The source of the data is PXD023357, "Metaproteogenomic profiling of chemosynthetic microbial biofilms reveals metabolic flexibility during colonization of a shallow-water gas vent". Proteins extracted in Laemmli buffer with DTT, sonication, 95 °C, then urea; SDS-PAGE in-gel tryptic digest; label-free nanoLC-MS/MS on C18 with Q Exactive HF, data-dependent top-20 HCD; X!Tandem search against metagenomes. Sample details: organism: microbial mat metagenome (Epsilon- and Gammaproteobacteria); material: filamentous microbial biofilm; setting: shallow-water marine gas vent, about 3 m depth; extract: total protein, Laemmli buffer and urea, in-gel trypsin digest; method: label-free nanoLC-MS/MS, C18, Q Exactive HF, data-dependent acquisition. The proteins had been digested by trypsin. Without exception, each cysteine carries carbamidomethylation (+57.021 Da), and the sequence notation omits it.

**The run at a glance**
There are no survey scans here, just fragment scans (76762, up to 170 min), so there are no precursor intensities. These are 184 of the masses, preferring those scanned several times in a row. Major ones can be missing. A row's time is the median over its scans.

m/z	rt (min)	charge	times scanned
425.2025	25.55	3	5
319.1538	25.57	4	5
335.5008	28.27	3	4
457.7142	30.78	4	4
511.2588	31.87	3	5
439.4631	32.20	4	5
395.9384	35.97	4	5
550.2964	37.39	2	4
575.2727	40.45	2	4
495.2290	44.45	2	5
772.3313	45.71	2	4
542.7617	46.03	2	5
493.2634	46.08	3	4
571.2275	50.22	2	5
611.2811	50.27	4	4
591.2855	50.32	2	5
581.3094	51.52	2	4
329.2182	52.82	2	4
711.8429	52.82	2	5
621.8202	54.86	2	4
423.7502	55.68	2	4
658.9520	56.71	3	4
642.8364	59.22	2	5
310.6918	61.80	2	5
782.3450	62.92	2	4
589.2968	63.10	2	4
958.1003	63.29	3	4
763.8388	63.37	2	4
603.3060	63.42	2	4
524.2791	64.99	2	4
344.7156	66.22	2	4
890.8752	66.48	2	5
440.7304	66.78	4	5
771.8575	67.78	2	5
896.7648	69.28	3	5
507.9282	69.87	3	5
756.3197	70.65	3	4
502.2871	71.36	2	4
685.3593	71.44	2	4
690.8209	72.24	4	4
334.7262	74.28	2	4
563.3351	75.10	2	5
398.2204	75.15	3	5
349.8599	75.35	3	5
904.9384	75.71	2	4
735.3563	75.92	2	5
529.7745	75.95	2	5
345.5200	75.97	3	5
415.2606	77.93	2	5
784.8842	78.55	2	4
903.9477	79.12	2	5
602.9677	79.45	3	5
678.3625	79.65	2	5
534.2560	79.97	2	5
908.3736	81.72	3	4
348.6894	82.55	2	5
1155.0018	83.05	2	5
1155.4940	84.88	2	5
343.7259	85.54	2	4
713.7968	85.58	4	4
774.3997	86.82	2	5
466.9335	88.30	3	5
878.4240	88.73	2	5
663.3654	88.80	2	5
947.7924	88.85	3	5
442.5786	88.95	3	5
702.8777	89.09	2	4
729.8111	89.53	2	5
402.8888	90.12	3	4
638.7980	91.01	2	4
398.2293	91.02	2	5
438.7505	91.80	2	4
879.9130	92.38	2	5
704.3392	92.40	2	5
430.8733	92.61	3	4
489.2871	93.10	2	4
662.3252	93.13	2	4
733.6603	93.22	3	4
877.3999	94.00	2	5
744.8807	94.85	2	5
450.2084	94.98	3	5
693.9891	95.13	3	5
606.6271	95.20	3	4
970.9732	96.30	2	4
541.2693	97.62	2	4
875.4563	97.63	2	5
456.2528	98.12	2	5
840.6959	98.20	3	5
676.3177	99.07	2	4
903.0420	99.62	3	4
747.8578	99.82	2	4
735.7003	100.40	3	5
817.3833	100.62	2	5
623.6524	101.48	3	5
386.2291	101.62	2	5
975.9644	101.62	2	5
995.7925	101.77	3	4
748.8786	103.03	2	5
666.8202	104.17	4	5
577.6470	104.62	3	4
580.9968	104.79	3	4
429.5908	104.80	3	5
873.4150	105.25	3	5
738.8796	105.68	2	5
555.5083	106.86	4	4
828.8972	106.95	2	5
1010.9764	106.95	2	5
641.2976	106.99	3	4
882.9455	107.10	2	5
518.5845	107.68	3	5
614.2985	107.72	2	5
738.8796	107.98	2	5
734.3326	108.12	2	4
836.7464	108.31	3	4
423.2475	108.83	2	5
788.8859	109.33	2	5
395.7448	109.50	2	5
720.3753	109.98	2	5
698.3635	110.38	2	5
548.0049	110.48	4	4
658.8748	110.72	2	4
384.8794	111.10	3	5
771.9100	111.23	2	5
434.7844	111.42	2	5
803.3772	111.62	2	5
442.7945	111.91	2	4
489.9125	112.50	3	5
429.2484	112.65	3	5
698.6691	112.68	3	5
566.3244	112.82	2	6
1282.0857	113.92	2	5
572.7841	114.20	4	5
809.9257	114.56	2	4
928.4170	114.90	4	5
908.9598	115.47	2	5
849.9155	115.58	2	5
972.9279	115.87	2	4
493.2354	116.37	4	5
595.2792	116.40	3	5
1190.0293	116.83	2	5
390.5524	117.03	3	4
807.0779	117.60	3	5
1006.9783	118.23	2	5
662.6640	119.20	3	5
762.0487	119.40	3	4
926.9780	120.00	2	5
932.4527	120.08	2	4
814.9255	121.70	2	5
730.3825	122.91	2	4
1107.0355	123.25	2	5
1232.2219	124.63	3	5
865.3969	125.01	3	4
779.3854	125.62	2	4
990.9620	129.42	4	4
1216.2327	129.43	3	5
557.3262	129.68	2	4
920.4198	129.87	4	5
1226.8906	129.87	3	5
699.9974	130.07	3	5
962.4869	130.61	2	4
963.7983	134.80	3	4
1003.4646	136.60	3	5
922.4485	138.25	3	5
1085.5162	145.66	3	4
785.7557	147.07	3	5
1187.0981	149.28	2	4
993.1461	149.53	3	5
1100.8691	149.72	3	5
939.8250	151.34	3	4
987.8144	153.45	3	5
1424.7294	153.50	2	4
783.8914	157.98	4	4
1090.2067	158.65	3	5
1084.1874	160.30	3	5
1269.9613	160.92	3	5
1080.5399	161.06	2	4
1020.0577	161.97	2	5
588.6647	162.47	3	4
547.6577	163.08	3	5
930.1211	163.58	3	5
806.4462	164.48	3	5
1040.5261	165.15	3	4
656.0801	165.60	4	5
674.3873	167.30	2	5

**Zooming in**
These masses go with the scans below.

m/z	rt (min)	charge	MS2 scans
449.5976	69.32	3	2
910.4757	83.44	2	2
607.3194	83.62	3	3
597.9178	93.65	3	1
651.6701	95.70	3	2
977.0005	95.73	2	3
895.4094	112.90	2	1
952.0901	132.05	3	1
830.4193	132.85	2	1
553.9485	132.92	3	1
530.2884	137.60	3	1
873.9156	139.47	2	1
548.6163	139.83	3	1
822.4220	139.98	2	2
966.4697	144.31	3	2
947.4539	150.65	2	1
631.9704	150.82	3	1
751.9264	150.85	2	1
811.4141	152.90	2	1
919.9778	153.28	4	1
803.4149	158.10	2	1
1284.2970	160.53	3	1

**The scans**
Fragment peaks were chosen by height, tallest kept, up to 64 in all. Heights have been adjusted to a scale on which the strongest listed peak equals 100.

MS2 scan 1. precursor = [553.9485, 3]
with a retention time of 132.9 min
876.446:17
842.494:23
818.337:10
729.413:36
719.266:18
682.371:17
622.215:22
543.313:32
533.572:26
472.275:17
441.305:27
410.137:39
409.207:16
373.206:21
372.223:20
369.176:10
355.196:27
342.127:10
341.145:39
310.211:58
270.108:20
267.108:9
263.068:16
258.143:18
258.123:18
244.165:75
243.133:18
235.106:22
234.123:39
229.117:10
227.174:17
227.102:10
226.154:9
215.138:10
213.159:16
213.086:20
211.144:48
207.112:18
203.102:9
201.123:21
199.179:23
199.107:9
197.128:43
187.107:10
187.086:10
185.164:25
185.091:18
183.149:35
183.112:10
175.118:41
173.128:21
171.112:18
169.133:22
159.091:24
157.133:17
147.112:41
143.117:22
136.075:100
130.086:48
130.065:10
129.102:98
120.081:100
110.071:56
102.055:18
Interpreted peaks: 147.112 y1 +K, 244.165 y2 +P, 373.206 y3 +E, 187.107 y3²⁺, 472.275 y4 +V, 543.313 y5 +A, 729.413 y7 +SV, 842.494 y8 +I, 263.068 b2 +M[Oxidation]D, 410.137 b3 +F, 622.215 b5 +PD, 719.266 b6 +P, 818.337 b7 +V, 129.102 y1-H2O, 130.086 y1-NH3, 226.154 y2-H2O, 355.196 y3-H2O, 258.143 SVA internal, 310.211 PVI internal, 409.207 PDPV internal, 102.055 Imm-E, 120.081 Imm-F
Leading candidate: M[Oxidation]DFPDPVISVAVEPK
P(correct): 0.99

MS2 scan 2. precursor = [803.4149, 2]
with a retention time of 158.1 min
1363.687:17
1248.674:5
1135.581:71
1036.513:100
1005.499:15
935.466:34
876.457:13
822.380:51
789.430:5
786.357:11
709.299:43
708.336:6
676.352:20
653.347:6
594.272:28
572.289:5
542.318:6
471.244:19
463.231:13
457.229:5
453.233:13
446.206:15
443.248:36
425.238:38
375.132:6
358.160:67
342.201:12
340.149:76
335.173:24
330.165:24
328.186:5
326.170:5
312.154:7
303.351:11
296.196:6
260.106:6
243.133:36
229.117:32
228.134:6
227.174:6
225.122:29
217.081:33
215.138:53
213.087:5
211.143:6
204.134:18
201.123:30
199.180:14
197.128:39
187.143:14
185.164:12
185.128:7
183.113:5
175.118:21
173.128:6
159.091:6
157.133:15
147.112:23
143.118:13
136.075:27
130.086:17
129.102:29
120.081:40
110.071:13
Interpreted peaks: 147.112 y1 +K, 204.134 y2 +G, 335.173 y3 +M, 463.231 y4 +Q, 594.272 y5 +M, 709.299 y6 +D, 822.380 y7 +L, 935.466 y8 +L, 1036.513 y9 +T, 1135.581 y10 +V, 1248.674 y11 +I, 1363.687 y12 +D, 243.133 b2 +EL, 358.160 b3 +D, 471.244 b4 +I, 129.102 y1-H2O, 130.086 y1-NH3, 446.206 y4-NH3, 225.122 b2-H2O, 340.149 b3-H2O, 453.233 b4-H2O, 653.347 b6-H2O, 215.138 a2, 330.165 a3, 443.248 a4, 173.128 VT-CO internal, 183.113 VT-H2O internal, 199.180 LL-CO internal, 201.123 VT internal, 227.174 LL internal, 229.117 LD internal, 260.106 MQ internal, 328.186 DIV internal, 342.201 LDI internal, 375.132 DMQ internal
Leading candidate: ELDIVTLLDMQMGK
P(correct): 0.99

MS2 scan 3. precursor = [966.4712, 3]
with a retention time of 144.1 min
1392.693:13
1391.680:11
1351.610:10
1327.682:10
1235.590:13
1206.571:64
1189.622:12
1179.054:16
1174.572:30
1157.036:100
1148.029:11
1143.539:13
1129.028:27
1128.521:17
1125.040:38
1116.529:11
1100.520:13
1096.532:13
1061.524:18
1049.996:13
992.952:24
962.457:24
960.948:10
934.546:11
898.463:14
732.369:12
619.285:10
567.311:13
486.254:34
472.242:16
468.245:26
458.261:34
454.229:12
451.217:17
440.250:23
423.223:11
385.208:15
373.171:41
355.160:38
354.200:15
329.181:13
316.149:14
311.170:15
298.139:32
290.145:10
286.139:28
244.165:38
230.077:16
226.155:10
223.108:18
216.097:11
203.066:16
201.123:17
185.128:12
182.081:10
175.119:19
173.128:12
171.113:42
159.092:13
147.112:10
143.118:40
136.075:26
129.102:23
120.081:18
Interpreted peaks: -
Leading candidate: unidentified

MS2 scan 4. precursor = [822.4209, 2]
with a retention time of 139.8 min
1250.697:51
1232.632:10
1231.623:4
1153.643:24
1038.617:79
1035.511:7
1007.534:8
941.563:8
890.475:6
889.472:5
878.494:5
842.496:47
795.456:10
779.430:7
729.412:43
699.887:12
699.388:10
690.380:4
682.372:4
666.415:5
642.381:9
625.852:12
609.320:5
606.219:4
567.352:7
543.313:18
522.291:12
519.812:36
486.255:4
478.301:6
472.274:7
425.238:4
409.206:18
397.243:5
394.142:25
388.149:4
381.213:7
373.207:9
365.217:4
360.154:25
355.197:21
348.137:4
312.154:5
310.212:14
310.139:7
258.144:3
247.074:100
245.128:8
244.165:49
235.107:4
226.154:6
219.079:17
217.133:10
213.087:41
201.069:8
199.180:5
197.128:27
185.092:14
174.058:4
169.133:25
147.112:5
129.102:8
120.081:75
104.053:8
Relative to scan 1, the neutral mass is about 16.00 Da lighter. Shared peaks include scan 1's y1, y2, y3, y4, y5, y7 and y8. Moved by the same mass: scan 1's b2 to 247.074, b3 to 394.142, b5 to 606.219.
Interpreted peaks: 147.112 y1 +K, 244.165 y2 +P, 373.207 y3 +E, 472.274 y4 +V, 543.313 y5 +A, 642.381 y6 +V, 729.412 y7 +S, 842.496 y8 +I, 941.563 y9 +V, 1038.617 y10 +P, 519.812 y10²⁺, 1153.643 y11 +D, 1250.697 y12 +P, 625.852 y12²⁺, 699.388 y13²⁺ +F, 247.074 b2 +MD, 394.142 b3 +F, 606.219 b5 +PD, 129.102 y1-H2O, 226.154 y2-H2O, 355.197 y3-H2O, 690.380 y13-H2O²⁺, 219.079 a2, 169.133 PV-CO internal, 185.092 PD-CO internal, 197.128 PV internal, 213.087 PD internal, 217.133 FP-CO internal, 245.128 FP internal, 258.144 SVA internal, 310.139 PDP internal, 310.212 PVI internal, 312.154 DPV internal, 360.154 DFP internal, 397.243 PVIS internal, 409.206 PDPV internal, 425.238 DPVI internal, 522.291 PDPVI internal, 567.352 PVISVA internal, 609.320 PDPVIS internal, 104.053 Imm-M, 120.081 Imm-F, 699.887 y13²⁺ M+1
Leading candidate: MDFPDPVISVAVEPK
P(correct): 0.99

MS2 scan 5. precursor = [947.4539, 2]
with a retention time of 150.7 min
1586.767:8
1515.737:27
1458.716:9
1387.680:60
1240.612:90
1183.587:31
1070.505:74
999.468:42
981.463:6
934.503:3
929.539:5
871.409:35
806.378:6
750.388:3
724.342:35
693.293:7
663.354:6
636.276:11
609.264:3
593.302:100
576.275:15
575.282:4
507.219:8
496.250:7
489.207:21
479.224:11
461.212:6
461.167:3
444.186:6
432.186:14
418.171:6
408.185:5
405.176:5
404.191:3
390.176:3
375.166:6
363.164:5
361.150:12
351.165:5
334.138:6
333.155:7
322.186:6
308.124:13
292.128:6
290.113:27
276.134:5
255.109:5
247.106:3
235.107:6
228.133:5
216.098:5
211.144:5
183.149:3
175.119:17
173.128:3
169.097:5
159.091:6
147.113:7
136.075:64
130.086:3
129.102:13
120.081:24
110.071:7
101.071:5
Interpreted peaks: 175.119 y1 +R, 322.186 y2 +F, 496.250 y4 +SS, 593.302 y5 +P, 724.342 y6 +M, 871.409 y7 +F, 999.468 y8 +Q, 1070.505 y9 +A, 1183.587 y10 +L, 1240.612 y11 +G, 1387.680 y12 +F, 1458.716 y13 +A, 1515.737 y14 +G, 1586.767 y15 +A, 308.124 b3 +GSY, 507.219 b6 +AGA, 479.224 y4-NH3, 576.275 y5-NH3, 981.463 y8-H2O, 290.113 b3-H2O, 361.150 b4-H2O, 418.171 b5-H2O, 489.207 b6-H2O, 636.276 b7-H2O, 693.293 b8-H2O, 806.378 b9-H2O, 235.107 YA internal, 276.134 QF internal, 292.128 YAG internal, 333.155 GAFG internal, 363.164 YAGA internal, 101.071 Imm-Q, 120.081 Imm-F, 136.075 Imm-Y
Leading candidate: GSYAGAFGLAQFMPSSFR
P(correct): 0.99

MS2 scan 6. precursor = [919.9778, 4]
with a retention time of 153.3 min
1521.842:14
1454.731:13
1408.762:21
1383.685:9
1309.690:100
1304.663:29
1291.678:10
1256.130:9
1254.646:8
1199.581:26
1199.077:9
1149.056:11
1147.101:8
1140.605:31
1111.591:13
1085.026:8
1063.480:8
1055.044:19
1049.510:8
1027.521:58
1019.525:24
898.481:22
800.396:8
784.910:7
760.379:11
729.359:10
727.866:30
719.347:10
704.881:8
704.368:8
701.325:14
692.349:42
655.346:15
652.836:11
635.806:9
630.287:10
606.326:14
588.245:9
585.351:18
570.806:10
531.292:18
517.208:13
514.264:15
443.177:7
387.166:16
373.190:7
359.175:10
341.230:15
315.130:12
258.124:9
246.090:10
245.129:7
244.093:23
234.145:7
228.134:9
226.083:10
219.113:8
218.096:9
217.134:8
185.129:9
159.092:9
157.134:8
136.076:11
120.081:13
Interpreted peaks: 234.145 y2 +SK, 1019.525 y18²⁺, 1055.044 y19²⁺ +A, 1111.591 y20²⁺ +L, 1147.101 y21²⁺ +A, 185.129 b2 +AI, 341.230 b3 +R, 585.351 b5 +PF, 898.481 b8 +PTN[Deamidated], 1027.521 b9 +E, 514.264 b9²⁺, 1140.605 b10 +I, 570.806 b10²⁺, 1254.646 b11 +N, 1383.685 b12 +E, 692.349 b12²⁺, 1454.731 b13 +A, 727.866 b13²⁺, 719.347 b13-NH3²⁺, 157.134 a2, 217.134 PF-CO internal, 226.083 NE-H2O internal, 228.134 IN internal, 244.093 NE internal, 245.129 PF internal, 315.130 NEA internal, 373.190 CVI internal, 443.177 PTN[Deamidated]E internal, 704.368 PEHNII internal, 120.081 Imm-F, 159.092 Imm-W
Leading candidate: AIRPFPTN[Deamidated]EINEALAGSECVIVPEHNIIGWLSK at M+1
P(correct): 0.90

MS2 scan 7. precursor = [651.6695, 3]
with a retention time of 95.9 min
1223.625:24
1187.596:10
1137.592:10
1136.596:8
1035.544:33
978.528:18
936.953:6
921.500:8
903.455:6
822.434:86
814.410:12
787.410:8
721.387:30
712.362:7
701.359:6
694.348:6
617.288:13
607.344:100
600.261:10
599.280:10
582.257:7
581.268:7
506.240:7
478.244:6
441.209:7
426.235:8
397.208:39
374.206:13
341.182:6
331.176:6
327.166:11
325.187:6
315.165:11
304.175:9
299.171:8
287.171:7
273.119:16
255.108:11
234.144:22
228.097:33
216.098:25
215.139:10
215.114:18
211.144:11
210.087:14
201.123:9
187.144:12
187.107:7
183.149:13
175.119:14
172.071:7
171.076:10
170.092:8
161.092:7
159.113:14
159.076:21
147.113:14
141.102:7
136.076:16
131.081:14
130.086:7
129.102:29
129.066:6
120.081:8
Interpreted peaks: 147.113 y1 +K, 234.144 y2 +S, 397.208 y3 +Y, 607.344 y5 +PI, 304.175 y5²⁺, 721.387 y6 +N, 159.076 b2 +AS, 617.288 b7, 129.102 y1-H2O, 130.086 y1-NH3, 228.097 b3-H2O, 327.166 b4-H2O, 599.280 b7-H2O, 600.261 b7-NH3, 131.081 a2, 255.108 GNT-H2O internal, 273.119 GNT internal, 315.165 NTV internal, 325.187 NPI internal, 374.206 PIY internal, 136.076 Imm-Y
Leading candidate: ASSVGNTVSSGGVQNPIYSK at M+1
P(correct): 0.90

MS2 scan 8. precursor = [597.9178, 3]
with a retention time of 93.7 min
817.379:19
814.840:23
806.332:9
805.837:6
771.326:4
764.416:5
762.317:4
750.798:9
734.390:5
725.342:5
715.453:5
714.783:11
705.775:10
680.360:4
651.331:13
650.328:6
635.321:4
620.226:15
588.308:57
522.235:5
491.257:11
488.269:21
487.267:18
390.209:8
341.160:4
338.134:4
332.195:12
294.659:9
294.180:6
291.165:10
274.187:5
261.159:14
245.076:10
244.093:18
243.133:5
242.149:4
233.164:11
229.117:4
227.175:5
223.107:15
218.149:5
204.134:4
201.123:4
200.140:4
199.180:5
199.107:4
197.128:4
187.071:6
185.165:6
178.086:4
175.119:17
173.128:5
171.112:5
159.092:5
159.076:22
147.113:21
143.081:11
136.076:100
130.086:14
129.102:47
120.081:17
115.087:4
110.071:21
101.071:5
Interpreted peaks: 147.113 y1 +K, 204.134 y2 +G, 291.165 y3 +S, 725.342 y7, 714.783 y13²⁺, 771.326 y14²⁺ +I, 814.840 y15²⁺ +S, 129.102 y1-H2O, 130.086 y1-NH3, 705.775 y13-H2O²⁺, 762.317 y14-H2O²⁺, 805.837 y15-H2O²⁺, 806.332 y15-NH3²⁺, 223.107 a2, 136.076 Imm-Y
Leading candidate: YSISNTAEYGDYVSGK + a calcium ion in place of two protons (+37.947 Da) (site open)
P(correct): 0.40
Other contenders: something else (0.60)

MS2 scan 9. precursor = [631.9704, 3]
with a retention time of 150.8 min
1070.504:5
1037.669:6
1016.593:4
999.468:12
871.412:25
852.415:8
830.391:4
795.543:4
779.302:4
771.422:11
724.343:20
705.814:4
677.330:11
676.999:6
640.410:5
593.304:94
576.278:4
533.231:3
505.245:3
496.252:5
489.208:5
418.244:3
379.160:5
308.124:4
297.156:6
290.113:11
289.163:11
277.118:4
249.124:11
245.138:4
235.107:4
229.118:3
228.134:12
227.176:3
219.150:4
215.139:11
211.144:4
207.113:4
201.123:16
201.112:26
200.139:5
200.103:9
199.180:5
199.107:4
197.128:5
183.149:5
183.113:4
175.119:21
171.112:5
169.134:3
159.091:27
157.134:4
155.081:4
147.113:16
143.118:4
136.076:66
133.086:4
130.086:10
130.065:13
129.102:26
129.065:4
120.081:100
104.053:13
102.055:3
The same neutral mass as scan 5, in a different charge state and at about the same time. Recurring here: that scan's b3, y1, y4, y5, y6, y7, y8 and y9.
Interpreted peaks: 175.119 y1 +R, 496.252 y4 +SSF, 593.304 y5 +P, 297.156 y5²⁺, 724.343 y6 +M, 871.412 y7 +F, 999.468 y8 +Q, 1070.504 y9 +A, 308.124 b3 +GSY, 379.160 b4 +A, 576.278 y5-NH3, 290.113 b3-H2O, 489.208 b6-H2O, 129.065 AG internal, 143.118 GL-CO internal, 171.112 GL internal, 200.103 AQ internal, 207.113 YA-CO internal, 235.107 YA internal, 104.053 Imm-M, 120.081 Imm-F, 136.076 Imm-Y
Leading candidate: GSYAGAFGLAQFMPSSFR
P(correct): 0.99

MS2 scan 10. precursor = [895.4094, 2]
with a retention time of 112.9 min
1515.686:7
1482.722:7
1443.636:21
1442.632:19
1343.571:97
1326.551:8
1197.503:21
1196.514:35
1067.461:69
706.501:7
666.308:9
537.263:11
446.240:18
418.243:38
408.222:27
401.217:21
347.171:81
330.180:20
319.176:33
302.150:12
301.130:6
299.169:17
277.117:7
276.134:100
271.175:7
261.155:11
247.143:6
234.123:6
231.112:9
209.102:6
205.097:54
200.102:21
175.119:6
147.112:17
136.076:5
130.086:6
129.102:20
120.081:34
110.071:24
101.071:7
Interpreted peaks: 147.112 y1 +K, 261.155 y2 +N, 408.222 y3 +F, 537.263 y4 +E, 666.308 y5 +E, 1067.461 y9, 1196.514 y10 +E, 1343.571 y11 +F, 1442.632 y12 +V, 205.097 b2 +FG, 276.134 b3 +A, 347.171 b4 +A, 446.240 b5 +V, 129.102 y1-H2O, 130.086 y1-NH3, 1326.551 y11-NH3, 319.176 a4, 418.243 a5, 200.102 GAA internal, 247.143 VF internal, 277.117 FE internal, 299.169 GAAV internal, 120.081 Imm-F, 1443.636 y12 M+1
Leading candidate: FGAAVFEGTNEEEFNK at M+1
P(correct): 0.99

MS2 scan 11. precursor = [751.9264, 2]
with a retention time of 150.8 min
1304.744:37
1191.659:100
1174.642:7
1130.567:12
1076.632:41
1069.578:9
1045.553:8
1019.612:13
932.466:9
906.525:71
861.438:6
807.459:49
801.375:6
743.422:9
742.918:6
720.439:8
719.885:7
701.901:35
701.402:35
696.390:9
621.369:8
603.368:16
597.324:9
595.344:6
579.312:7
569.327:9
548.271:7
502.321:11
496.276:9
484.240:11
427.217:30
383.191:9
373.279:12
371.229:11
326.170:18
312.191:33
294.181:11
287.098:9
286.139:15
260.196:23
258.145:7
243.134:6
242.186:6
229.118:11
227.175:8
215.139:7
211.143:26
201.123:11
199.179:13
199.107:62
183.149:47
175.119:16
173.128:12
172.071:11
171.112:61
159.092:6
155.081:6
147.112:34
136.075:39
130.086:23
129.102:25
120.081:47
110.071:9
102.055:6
Interpreted peaks: 147.112 y1 +K, 260.196 y2 +L, 373.279 y3 +I, 502.321 y4 +E, 603.368 y5 +T, 807.459 y7 +GF, 906.525 y8 +V, 1019.612 y9 +I, 1076.632 y10 +G, 1191.659 y11 +N[Deamidated], 1304.744 y12 +L, 701.402 y13²⁺ +P, 199.107 b2 +TP, 312.191 b3 +L, 427.217 b4 +N[Deamidated], 484.240 b5 +G, 597.324 b6 +I, 696.390 b7 +V, 1130.567 b11, 129.102 y1-H2O, 130.086 y1-NH3, 242.186 y2-H2O, 1174.642 y11-NH3, 294.181 b3-H2O, 579.312 b6-H2O, 171.112 a2, 569.327 a6, 742.918 parent-H2O²⁺, 183.149 PL-CO internal, 199.179 IL-CO internal, 201.123 LN[Deamidated]-CO internal, 211.143 PL internal, 215.139 EI-CO internal, 227.175 IL internal, 229.118 LN[Deamidated] internal, 243.134 EI internal, 286.139 LN[Deamidated]G internal, 326.170 PLN[Deamidated] internal, 383.191 PLN[Deamidated]G internal, 496.276 PLN[Deamidated]GI internal, 595.344 PLN[Deamidated]GIV internal, 102.055 Imm-E, 120.081 Imm-F, 701.901 y13²⁺ M+1, 743.422 parent-H2O²⁺ M+1
Leading candidate: TPLN[Deamidated]GIVGFTEILK
P(correct): 0.50
Other contenders: TPLN[Deamidated]GIVGFTELLK (0.50)
These differ only by I and L, which have the same mass.

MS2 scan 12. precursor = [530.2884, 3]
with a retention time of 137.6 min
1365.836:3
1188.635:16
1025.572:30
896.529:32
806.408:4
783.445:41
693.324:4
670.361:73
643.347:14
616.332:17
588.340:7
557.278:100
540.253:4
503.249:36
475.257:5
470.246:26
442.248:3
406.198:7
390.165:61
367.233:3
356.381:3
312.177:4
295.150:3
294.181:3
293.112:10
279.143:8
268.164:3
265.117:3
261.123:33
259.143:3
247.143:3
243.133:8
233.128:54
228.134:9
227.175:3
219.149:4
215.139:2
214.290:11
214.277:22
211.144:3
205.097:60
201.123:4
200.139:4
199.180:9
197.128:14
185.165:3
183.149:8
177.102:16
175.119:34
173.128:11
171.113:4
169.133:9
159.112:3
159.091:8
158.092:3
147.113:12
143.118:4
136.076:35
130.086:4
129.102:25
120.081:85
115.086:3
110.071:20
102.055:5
Interpreted peaks: 175.119 y1 +R, 312.177 y2 +H, 470.246 y4 +SA, 557.278 y5 +S, 279.143 y5²⁺, 670.361 y6 +I, 783.445 y7 +I, 896.529 y8 +L, 1025.572 y9 +E, 1188.635 y10 +Y, 643.347 y11²⁺ +P, 205.097 b2 +FG, 693.324 b6, 806.408 b7 +L, 158.092 y1-NH3, 295.150 y2-NH3, 540.253 y5-NH3, 177.102 a2, 169.133 VP-CO internal, 173.128 IS-CO internal, 197.128 VP internal, 199.180 LI-CO internal, 201.123 IS internal, 215.139 EL-CO internal, 227.175 LI internal, 233.128 PY-CO internal, 243.133 EL internal, 261.123 PY internal, 265.117 YE-CO internal, 293.112 YE internal, 390.165 PYE internal, 406.198 YEL internal, 503.249 PYEL internal, 616.332 PYELI internal, 102.055 Imm-E, 110.071 Imm-H, 120.081 Imm-F, 136.076 Imm-Y
Leading candidate: FGVPYELIISSAHR
P(correct): 0.99

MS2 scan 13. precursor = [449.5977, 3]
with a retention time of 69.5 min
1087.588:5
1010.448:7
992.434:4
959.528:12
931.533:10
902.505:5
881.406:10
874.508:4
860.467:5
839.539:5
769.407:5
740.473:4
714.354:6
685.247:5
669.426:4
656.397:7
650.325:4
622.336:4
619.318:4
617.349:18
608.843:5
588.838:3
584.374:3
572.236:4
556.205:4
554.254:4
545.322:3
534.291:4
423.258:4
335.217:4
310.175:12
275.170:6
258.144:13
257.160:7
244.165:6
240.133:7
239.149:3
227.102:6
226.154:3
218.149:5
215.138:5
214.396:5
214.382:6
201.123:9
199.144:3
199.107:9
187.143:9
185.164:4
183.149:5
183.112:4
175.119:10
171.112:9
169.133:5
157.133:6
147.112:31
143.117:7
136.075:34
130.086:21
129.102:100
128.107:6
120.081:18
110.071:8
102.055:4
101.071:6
Interpreted peaks: 147.112 y1 +K, 275.170 y2 +Q, 244.165 y4²⁺ +LV, 584.374 y5 +P, 740.473 y6 +R, 839.539 y7 +V, 545.322 y9²⁺ +SY, 588.838 y10²⁺ +S, 617.349 y11²⁺ +G, 171.112 b2 +LG, 258.144 b3 +S, 860.467 b8, 129.102 y1-H2O, 130.086 y1-NH3, 257.160 y2-H2O, 240.133 b3-H2O, 143.117 a2, 101.071 Imm-Q, 136.075 Imm-Y
Leading candidate: LGSSYVRPLVQK
P(correct): 0.99

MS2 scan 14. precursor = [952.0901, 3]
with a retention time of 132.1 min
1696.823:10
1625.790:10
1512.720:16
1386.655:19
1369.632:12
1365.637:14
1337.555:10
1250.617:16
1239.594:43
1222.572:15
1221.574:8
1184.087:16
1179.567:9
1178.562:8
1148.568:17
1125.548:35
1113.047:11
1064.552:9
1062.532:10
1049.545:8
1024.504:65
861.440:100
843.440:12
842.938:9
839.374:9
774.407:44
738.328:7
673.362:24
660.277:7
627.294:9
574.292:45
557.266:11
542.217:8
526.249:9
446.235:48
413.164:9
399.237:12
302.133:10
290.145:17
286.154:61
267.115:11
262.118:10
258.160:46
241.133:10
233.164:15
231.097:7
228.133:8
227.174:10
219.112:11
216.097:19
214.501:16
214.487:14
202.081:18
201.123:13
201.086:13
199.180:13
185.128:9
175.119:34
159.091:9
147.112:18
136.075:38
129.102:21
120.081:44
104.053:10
Interpreted peaks: 175.119 y1 +R, 290.145 y2 +D, 446.235 y4 +GV, 574.292 y5 +Q, 673.362 y6 +V, 774.407 y7 +T, 861.440 y8 +S, 1024.504 y9 +Y, 1125.548 y10 +T, 1239.594 y11 +N, 1386.655 y12 +F, 286.154 b2 +WV, 399.237 b3 +I, 1337.555 b13, 557.266 y5-NH3, 1221.574 y11-H2O, 1222.572 y11-NH3, 1369.632 y12-NH3, 258.160 a2, 201.123 IS internal, 216.097 NT internal, 228.133 VQ internal, 262.118 FN internal, 104.053 Imm-M, 120.081 Imm-F, 136.075 Imm-Y, 159.091 Imm-W
Leading candidate: WVISM[Oxidation]GSCANTGGMFNTYSTVQGVDR
P(correct): 0.95
Other contenders: WVISMGSCANTGGM[Oxidation]FNTYSTVQGVDR (0.05)
Localization is not certain.

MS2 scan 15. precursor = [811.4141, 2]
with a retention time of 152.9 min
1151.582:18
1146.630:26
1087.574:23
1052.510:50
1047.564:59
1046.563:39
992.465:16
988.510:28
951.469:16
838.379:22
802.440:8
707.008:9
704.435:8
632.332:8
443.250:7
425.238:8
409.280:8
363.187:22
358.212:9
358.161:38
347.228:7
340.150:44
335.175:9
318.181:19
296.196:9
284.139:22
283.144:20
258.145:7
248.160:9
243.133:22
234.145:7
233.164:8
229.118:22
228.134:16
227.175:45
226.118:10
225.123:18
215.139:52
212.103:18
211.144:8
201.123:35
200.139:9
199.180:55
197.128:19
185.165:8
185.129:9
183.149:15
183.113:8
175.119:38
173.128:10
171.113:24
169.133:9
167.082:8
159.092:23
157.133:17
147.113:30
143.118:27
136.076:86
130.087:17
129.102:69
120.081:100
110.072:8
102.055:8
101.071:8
Compared with scan 2, the neutral mass is about 16.00 Da heavier. Shared peaks include scan 2's b2, b3, y1 and y3. Moved by the same mass: scan 2's y7 to 838.379, y8 to 951.469, y9 to 1052.510, y10 to 1151.582.
Interpreted peaks: 147.113 y1 +K, 335.175 y3 +MG, 838.379 y7, 951.469 y8 +L, 1052.510 y9 +T, 1151.582 y10 +V, 243.133 b2 +EL, 358.161 b3 +D, 129.102 y1-H2O, 130.087 y1-NH3, 988.510 y9-CH4SO, 1087.574 y10-CH4SO, 225.123 b2-H2O, 340.150 b3-H2O, 102.055 a1, 215.139 a2, 443.250 TLLD internal, 101.071 Imm-Q
Leading candidate: ELDIVTLLDM[Oxidation]QMGK
P(correct): 0.95

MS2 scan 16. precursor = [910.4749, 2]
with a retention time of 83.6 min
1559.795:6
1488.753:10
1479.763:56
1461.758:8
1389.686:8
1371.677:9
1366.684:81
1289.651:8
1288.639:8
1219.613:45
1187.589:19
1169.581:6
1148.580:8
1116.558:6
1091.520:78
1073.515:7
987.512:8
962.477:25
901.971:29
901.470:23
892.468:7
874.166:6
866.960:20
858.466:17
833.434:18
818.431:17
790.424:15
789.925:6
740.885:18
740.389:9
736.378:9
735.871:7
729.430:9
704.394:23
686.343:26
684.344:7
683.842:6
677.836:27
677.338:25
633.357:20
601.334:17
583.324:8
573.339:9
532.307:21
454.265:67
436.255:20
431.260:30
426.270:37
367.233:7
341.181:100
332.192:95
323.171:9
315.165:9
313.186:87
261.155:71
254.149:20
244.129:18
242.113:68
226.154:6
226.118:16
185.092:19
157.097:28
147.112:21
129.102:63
Interpreted peaks: 147.112 y1 +K, 261.155 y2 +N, 332.192 y3 +A, 431.260 y4 +V, 532.307 y5 +T, 633.357 y6 +T, 704.394 y7 +A, 833.434 y8 +E, 962.477 y9 +E, 1091.520 y10 +E, 1219.613 y11 +K, 1366.684 y12 +F, 683.842 y12²⁺, 1479.763 y13 +I, 740.389 y13²⁺, 789.925 y14²⁺ +V, 818.431 y15²⁺ +G, 866.960 y16²⁺ +P, 185.092 b2 +SP, 242.113 b3 +G, 341.181 b4 +V, 454.265 b5 +I, 601.334 b6 +F, 729.430 b7 +K, 858.466 b8 +E, 987.512 b9 +E, 1116.558 b10 +E, 1187.589 b11 +A, 1288.639 b12 +T, 1389.686 b13 +T, 1488.753 b14 +V, 1559.795 b15 +A, 129.102 y1-H2O, 244.129 y2-NH3, 315.165 y3-NH3, 1073.515 y10-H2O, 1461.758 y13-H2O, 323.171 b4-H2O, 436.255 b5-H2O, 583.324 b6-H2O, 1169.581 b11-H2O, 1371.677 b13-H2O, 686.343 b13-H2O²⁺, 735.871 b14-H2O²⁺, 157.097 a2, 313.186 a4, 426.270 a5, 573.339 a6, 901.470 parent-H2O²⁺, 254.149 PGV internal, 367.233 PGVI internal, 684.344 y12²⁺ M+1, 736.378 b14-H2O²⁺ M+1, 901.971 parent-H2O²⁺ M+1, 1289.651 b12 M+1
Leading candidate: SPGVIFKEEEATTVANK
P(correct): 0.99

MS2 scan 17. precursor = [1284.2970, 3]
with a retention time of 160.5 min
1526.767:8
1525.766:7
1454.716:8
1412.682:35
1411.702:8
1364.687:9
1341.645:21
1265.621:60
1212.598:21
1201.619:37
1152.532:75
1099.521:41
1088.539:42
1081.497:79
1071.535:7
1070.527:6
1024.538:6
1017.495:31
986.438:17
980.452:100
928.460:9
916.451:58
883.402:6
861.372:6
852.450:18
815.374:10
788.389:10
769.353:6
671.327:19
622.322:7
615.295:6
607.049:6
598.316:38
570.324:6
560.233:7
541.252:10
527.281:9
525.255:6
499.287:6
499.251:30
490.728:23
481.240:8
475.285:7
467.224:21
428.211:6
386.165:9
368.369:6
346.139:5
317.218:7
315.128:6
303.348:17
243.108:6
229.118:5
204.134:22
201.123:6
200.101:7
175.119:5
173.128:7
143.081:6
Interpreted peaks: 204.134 y2 +GK, 317.218 y3 +L, 475.285 y5 +GT, 622.322 y6 +M[Oxidation], 769.353 y7 +M[Oxidation], 883.402 y8 +N, 980.452 y9 +P, 490.728 y9²⁺, 1081.497 y10 +T, 541.252 y10²⁺, 1152.532 y11 +A, 1265.621 y12 +I, 1364.687 y13 +V, 143.081 b2 +AA, 200.101 b3 +G, 386.165 b5 +AD, 499.251 b6 +L, 598.316 b7 +V, 986.438 b11, 1099.521 b12 +L, 1212.598 b13 +I, 1341.645 b14 +E, 1412.682 b15 +A, 1525.766 b16 +I, 201.123 y4-NH3²⁺, 916.451 y9-CH4SO, 1017.495 y10-CH4SO, 1088.539 y11-CH4SO, 1201.619 y12-CH4SO, 481.240 b6-H2O, 570.324 a7, 229.118 DL internal, 243.108 AGN internal, 315.128 AGAD internal, 1526.767 b16 M+1
Leading candidate: AAGADLVGSDELIEAIQAGNIDFDTVIATPNM[Oxidation]M[Oxidation]GTLGK
P(correct): 0.50
Other contenders: AAGADIVGSDELIEAIQAGNIDFDTVIATPNM[Oxidation]M[Oxidation]GTLGK (0.50)
These differ only by I and L, which have the same mass.

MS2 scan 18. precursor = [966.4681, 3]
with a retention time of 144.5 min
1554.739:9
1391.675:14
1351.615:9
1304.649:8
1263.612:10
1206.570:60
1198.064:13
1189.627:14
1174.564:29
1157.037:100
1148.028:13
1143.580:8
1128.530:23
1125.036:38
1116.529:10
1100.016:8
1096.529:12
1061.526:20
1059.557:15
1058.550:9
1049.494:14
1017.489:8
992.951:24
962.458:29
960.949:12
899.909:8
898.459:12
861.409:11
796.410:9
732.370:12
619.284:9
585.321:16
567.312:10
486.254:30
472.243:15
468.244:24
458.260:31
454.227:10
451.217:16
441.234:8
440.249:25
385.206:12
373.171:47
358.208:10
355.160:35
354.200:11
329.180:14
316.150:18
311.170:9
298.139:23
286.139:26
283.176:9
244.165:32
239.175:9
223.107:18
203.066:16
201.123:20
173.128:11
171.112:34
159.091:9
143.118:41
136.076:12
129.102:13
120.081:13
Interpreted peaks: -
Leading candidate: not identified

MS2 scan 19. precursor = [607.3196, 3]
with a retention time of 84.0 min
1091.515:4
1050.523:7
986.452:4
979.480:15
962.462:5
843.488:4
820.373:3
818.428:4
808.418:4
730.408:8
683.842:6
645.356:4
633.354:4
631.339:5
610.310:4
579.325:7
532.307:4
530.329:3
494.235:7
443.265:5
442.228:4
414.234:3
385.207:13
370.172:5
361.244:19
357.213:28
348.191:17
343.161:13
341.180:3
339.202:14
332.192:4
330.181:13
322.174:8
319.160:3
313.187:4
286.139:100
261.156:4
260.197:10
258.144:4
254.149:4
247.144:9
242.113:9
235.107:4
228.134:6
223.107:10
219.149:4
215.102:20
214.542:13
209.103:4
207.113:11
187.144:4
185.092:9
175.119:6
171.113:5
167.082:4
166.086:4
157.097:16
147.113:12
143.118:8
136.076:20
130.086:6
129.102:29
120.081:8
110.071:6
The same neutral mass as scan 16, in a different charge state and at about the same time. Shared peaks include that scan's y1, y2, y3, y5, y6, y10, y12²⁺ and y15²⁺.
Interpreted peaks: 147.113 y1 +K, 261.156 y2 +N, 332.192 y3 +A, 532.307 y5 +TV, 633.354 y6 +T, 1091.515 y10, 610.310 y11²⁺ +K, 683.842 y12²⁺ +F, 818.428 y15²⁺ +GVI, 185.092 b2 +SP, 242.113 b3 +G, 341.180 b4 +V, 129.102 y1-H2O, 130.086 y1-NH3, 414.234 y4-NH3, 258.144 y5-NH3²⁺, 167.082 b2-H2O, 157.097 a2, 313.187 a4, 120.081 Imm-F
Leading candidate: SPGVIFKEEEATTVANK
P(correct): 0.99

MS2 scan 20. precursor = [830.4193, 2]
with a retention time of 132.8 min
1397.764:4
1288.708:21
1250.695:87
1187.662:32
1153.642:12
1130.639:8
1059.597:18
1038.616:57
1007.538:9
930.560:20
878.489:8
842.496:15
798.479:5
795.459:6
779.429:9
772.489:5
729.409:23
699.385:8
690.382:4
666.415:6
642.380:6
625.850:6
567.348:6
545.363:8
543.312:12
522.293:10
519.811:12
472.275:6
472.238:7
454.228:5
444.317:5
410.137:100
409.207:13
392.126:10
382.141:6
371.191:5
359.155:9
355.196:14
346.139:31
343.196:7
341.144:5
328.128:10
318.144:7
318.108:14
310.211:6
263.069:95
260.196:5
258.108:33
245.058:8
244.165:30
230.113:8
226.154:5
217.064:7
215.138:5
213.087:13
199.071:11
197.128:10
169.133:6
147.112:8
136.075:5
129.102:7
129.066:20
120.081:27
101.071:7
The same neutral mass as scan 1, in a different charge state and at about the same time. The peaks in common include scan 1's b2, b3, y1, y2, y4, y5, y7 and y8.
Interpreted peaks: 147.112 y1 +K, 244.165 y2 +P, 472.275 y4 +VE, 543.312 y5 +A, 642.380 y6 +V, 729.409 y7 +S, 842.496 y8 +I, 1038.616 y10 +PV, 519.811 y10²⁺, 1153.642 y11 +D, 1250.695 y12 +P, 625.850 y12²⁺, 1397.764 y13 +F, 699.385 y13²⁺, 263.069 b2 +M[Oxidation]D, 410.137 b3 +F, 129.102 y1-H2O, 226.154 y2-H2O, 355.196 y3-H2O, 690.382 y13-H2O²⁺, 199.071 b2-CH4SO, 245.058 b2-H2O, 346.139 b3-CH4SO, 392.126 b3-H2O, 382.141 a3, 169.133 PV-CO internal, 197.128 PV internal, 213.087 PD internal, 310.211 PVI internal, 409.207 PDPV internal, 522.293 PDPVI internal, 567.348 PVISVA internal, 120.081 Imm-F
Leading candidate: M[Oxidation]DFPDPVISVAVEPK
P(correct): 0.99

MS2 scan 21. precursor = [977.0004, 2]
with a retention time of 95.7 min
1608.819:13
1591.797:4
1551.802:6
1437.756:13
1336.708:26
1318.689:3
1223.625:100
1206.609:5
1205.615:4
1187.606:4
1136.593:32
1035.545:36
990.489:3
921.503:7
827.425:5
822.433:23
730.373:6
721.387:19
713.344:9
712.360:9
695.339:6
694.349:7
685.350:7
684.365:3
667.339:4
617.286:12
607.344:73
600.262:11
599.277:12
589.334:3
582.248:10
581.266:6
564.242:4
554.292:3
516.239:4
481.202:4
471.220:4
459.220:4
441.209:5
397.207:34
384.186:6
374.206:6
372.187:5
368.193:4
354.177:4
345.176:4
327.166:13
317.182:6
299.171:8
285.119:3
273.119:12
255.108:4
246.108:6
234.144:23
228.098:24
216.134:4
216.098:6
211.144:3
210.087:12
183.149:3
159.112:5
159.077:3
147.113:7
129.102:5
Interpreted peaks: 147.113 y1 +K, 234.144 y2 +S, 397.207 y3 +Y, 607.344 y5 +PI, 721.387 y6 +N, 159.077 b2 +AS, 246.108 b3 +S, 345.176 b4 +V, 516.239 b6 +GN, 617.286 b7 +T, 129.102 y1-H2O, 216.134 y2-H2O, 589.334 y5-H2O, 228.098 b3-H2O, 327.166 b4-H2O, 384.186 b5-H2O, 599.277 b7-H2O, 600.262 b7-NH3, 317.182 a4, 255.108 GNT-H2O internal, 273.119 GNT internal, 372.187 VGNT internal, 374.206 PIY internal
Leading candidate: ASSVGNTVSSGGVQNPIYSK at M+1
P(correct): 0.90

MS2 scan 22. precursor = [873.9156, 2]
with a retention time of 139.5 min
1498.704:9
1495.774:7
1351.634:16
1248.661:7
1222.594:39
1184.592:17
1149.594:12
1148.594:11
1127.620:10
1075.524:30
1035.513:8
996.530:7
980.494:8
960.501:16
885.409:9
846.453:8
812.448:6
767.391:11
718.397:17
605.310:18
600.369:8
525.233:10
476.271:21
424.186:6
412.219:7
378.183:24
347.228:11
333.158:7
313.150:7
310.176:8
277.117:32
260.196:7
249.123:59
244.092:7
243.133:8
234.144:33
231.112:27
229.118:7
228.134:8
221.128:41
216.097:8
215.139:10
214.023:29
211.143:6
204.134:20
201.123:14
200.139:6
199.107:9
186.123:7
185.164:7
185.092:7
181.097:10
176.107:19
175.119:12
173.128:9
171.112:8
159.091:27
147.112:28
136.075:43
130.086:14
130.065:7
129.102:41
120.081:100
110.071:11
Interpreted peaks: 147.112 y1 +K, 234.144 y2 +S, 347.228 y3 +I, 476.271 y4 +E, 605.310 y5 +E, 718.397 y6 +L, 846.453 y7 +Q, 960.501 y8 +N, 1075.524 y9 +D, 1222.594 y10 +F, 1351.634 y11 +E, 1498.704 y12 +F, 249.123 b2 +FT, 525.233 b4 +FE, 129.102 y1-H2O, 130.086 y1-NH3, 231.112 b2-H2O, 378.183 b3-H2O, 221.128 a2, 173.128 IS-CO internal, 201.123 IS internal, 215.139 LE-CO internal, 243.133 LE internal, 277.117 FE internal, 424.186 FEF internal, 120.081 Imm-F
Leading candidate: FTFEFDNQLEEISK
P(correct): 0.99

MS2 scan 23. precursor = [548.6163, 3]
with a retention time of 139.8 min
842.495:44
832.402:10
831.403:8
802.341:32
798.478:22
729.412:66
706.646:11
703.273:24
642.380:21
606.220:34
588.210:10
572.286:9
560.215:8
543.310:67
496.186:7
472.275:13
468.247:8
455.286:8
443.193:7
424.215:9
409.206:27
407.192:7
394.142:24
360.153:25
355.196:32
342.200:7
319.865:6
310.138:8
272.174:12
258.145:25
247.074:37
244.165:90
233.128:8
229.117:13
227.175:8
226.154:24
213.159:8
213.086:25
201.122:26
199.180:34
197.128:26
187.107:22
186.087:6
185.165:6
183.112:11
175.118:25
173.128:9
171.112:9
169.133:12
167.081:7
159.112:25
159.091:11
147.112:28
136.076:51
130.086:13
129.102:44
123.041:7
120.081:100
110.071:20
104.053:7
Same neutral mass as scan 4, in a different charge state and at about the same time. The peaks in common include that scan's b5, y1, y2, y4, y5, y6, y7 and y8.
Interpreted peaks: 147.112 y1 +K, 244.165 y2 +P, 187.107 y3²⁺ +E, 472.275 y4 +V, 543.310 y5 +A, 642.380 y6 +V, 729.412 y7 +S, 842.495 y8 +I, 247.074 b2 +MD, 394.142 b3 +F, 606.220 b5 +PD, 703.273 b6 +P, 802.341 b7 +V, 129.102 y1-H2O, 130.086 y1-NH3, 226.154 y2-H2O, 355.196 y3-H2O, 588.210 b5-H2O, 169.133 PV-CO internal, 171.112 VA internal, 173.128 IS-CO internal, 183.112 IS-H2O internal, 185.165 VI-CO internal, 197.128 PV internal, 201.122 IS internal, 213.086 PD internal, 213.159 VI internal, 229.117 VE internal, 258.145 SVA internal, 310.138 PDP internal, 360.153 DFP internal, 409.206 PDPV internal, 104.053 Imm-M, 120.081 Imm-F
Leading candidate: MDFPDPVISVAVEPK
P(correct): 0.99

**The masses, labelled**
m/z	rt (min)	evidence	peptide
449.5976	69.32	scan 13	LGSSYVRPLVQK
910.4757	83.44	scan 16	SPGVIFKEEEATTVANK
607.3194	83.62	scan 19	SPGVIFKEEEATTVANK
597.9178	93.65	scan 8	YSISNTAEYGDYVSGK plus a calcium ion in place of two protons (+37.947 Da), site not determined (only a guess)
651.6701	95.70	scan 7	ASSVGNTVSSGGVQNPIYSK at M+1
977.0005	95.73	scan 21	ASSVGNTVSSGGVQNPIYSK at M+1
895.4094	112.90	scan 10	FGAAVFEGTNEEEFNK at M+1
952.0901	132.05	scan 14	WVISM[Oxidation]GSCANTGGMFNTYSTVQGVDR (site uncertain)
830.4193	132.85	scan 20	M[Oxidation]DFPDPVISVAVEPK
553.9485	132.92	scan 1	M[Oxidation]DFPDPVISVAVEPK
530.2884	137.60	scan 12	FGVPYELIISSAHR
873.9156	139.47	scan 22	FTFEFDNQLEEISK
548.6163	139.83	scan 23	MDFPDPVISVAVEPK
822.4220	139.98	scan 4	MDFPDPVISVAVEPK
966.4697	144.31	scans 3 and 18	unlabelled
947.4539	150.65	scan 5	GSYAGAFGLAQFMPSSFR
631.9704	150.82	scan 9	GSYAGAFGLAQFMPSSFR
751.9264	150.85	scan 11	TPLN[Deamidated]GIVGFTEILK (I or L uncertain)
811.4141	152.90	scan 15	ELDIVTLLDM[Oxidation]QMGK
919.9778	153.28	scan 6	AIRPFPTN[Deamidated]EINEALAGSECVIVPEHNIIGWLSK at M+1
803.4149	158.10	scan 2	ELDIVTLLDMQMGK
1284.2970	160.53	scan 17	AAGADLVGSDELIEAIQAGNIDFDTVIATPNM[Oxidation]M[Oxidation]GTLGK (I or L uncertain)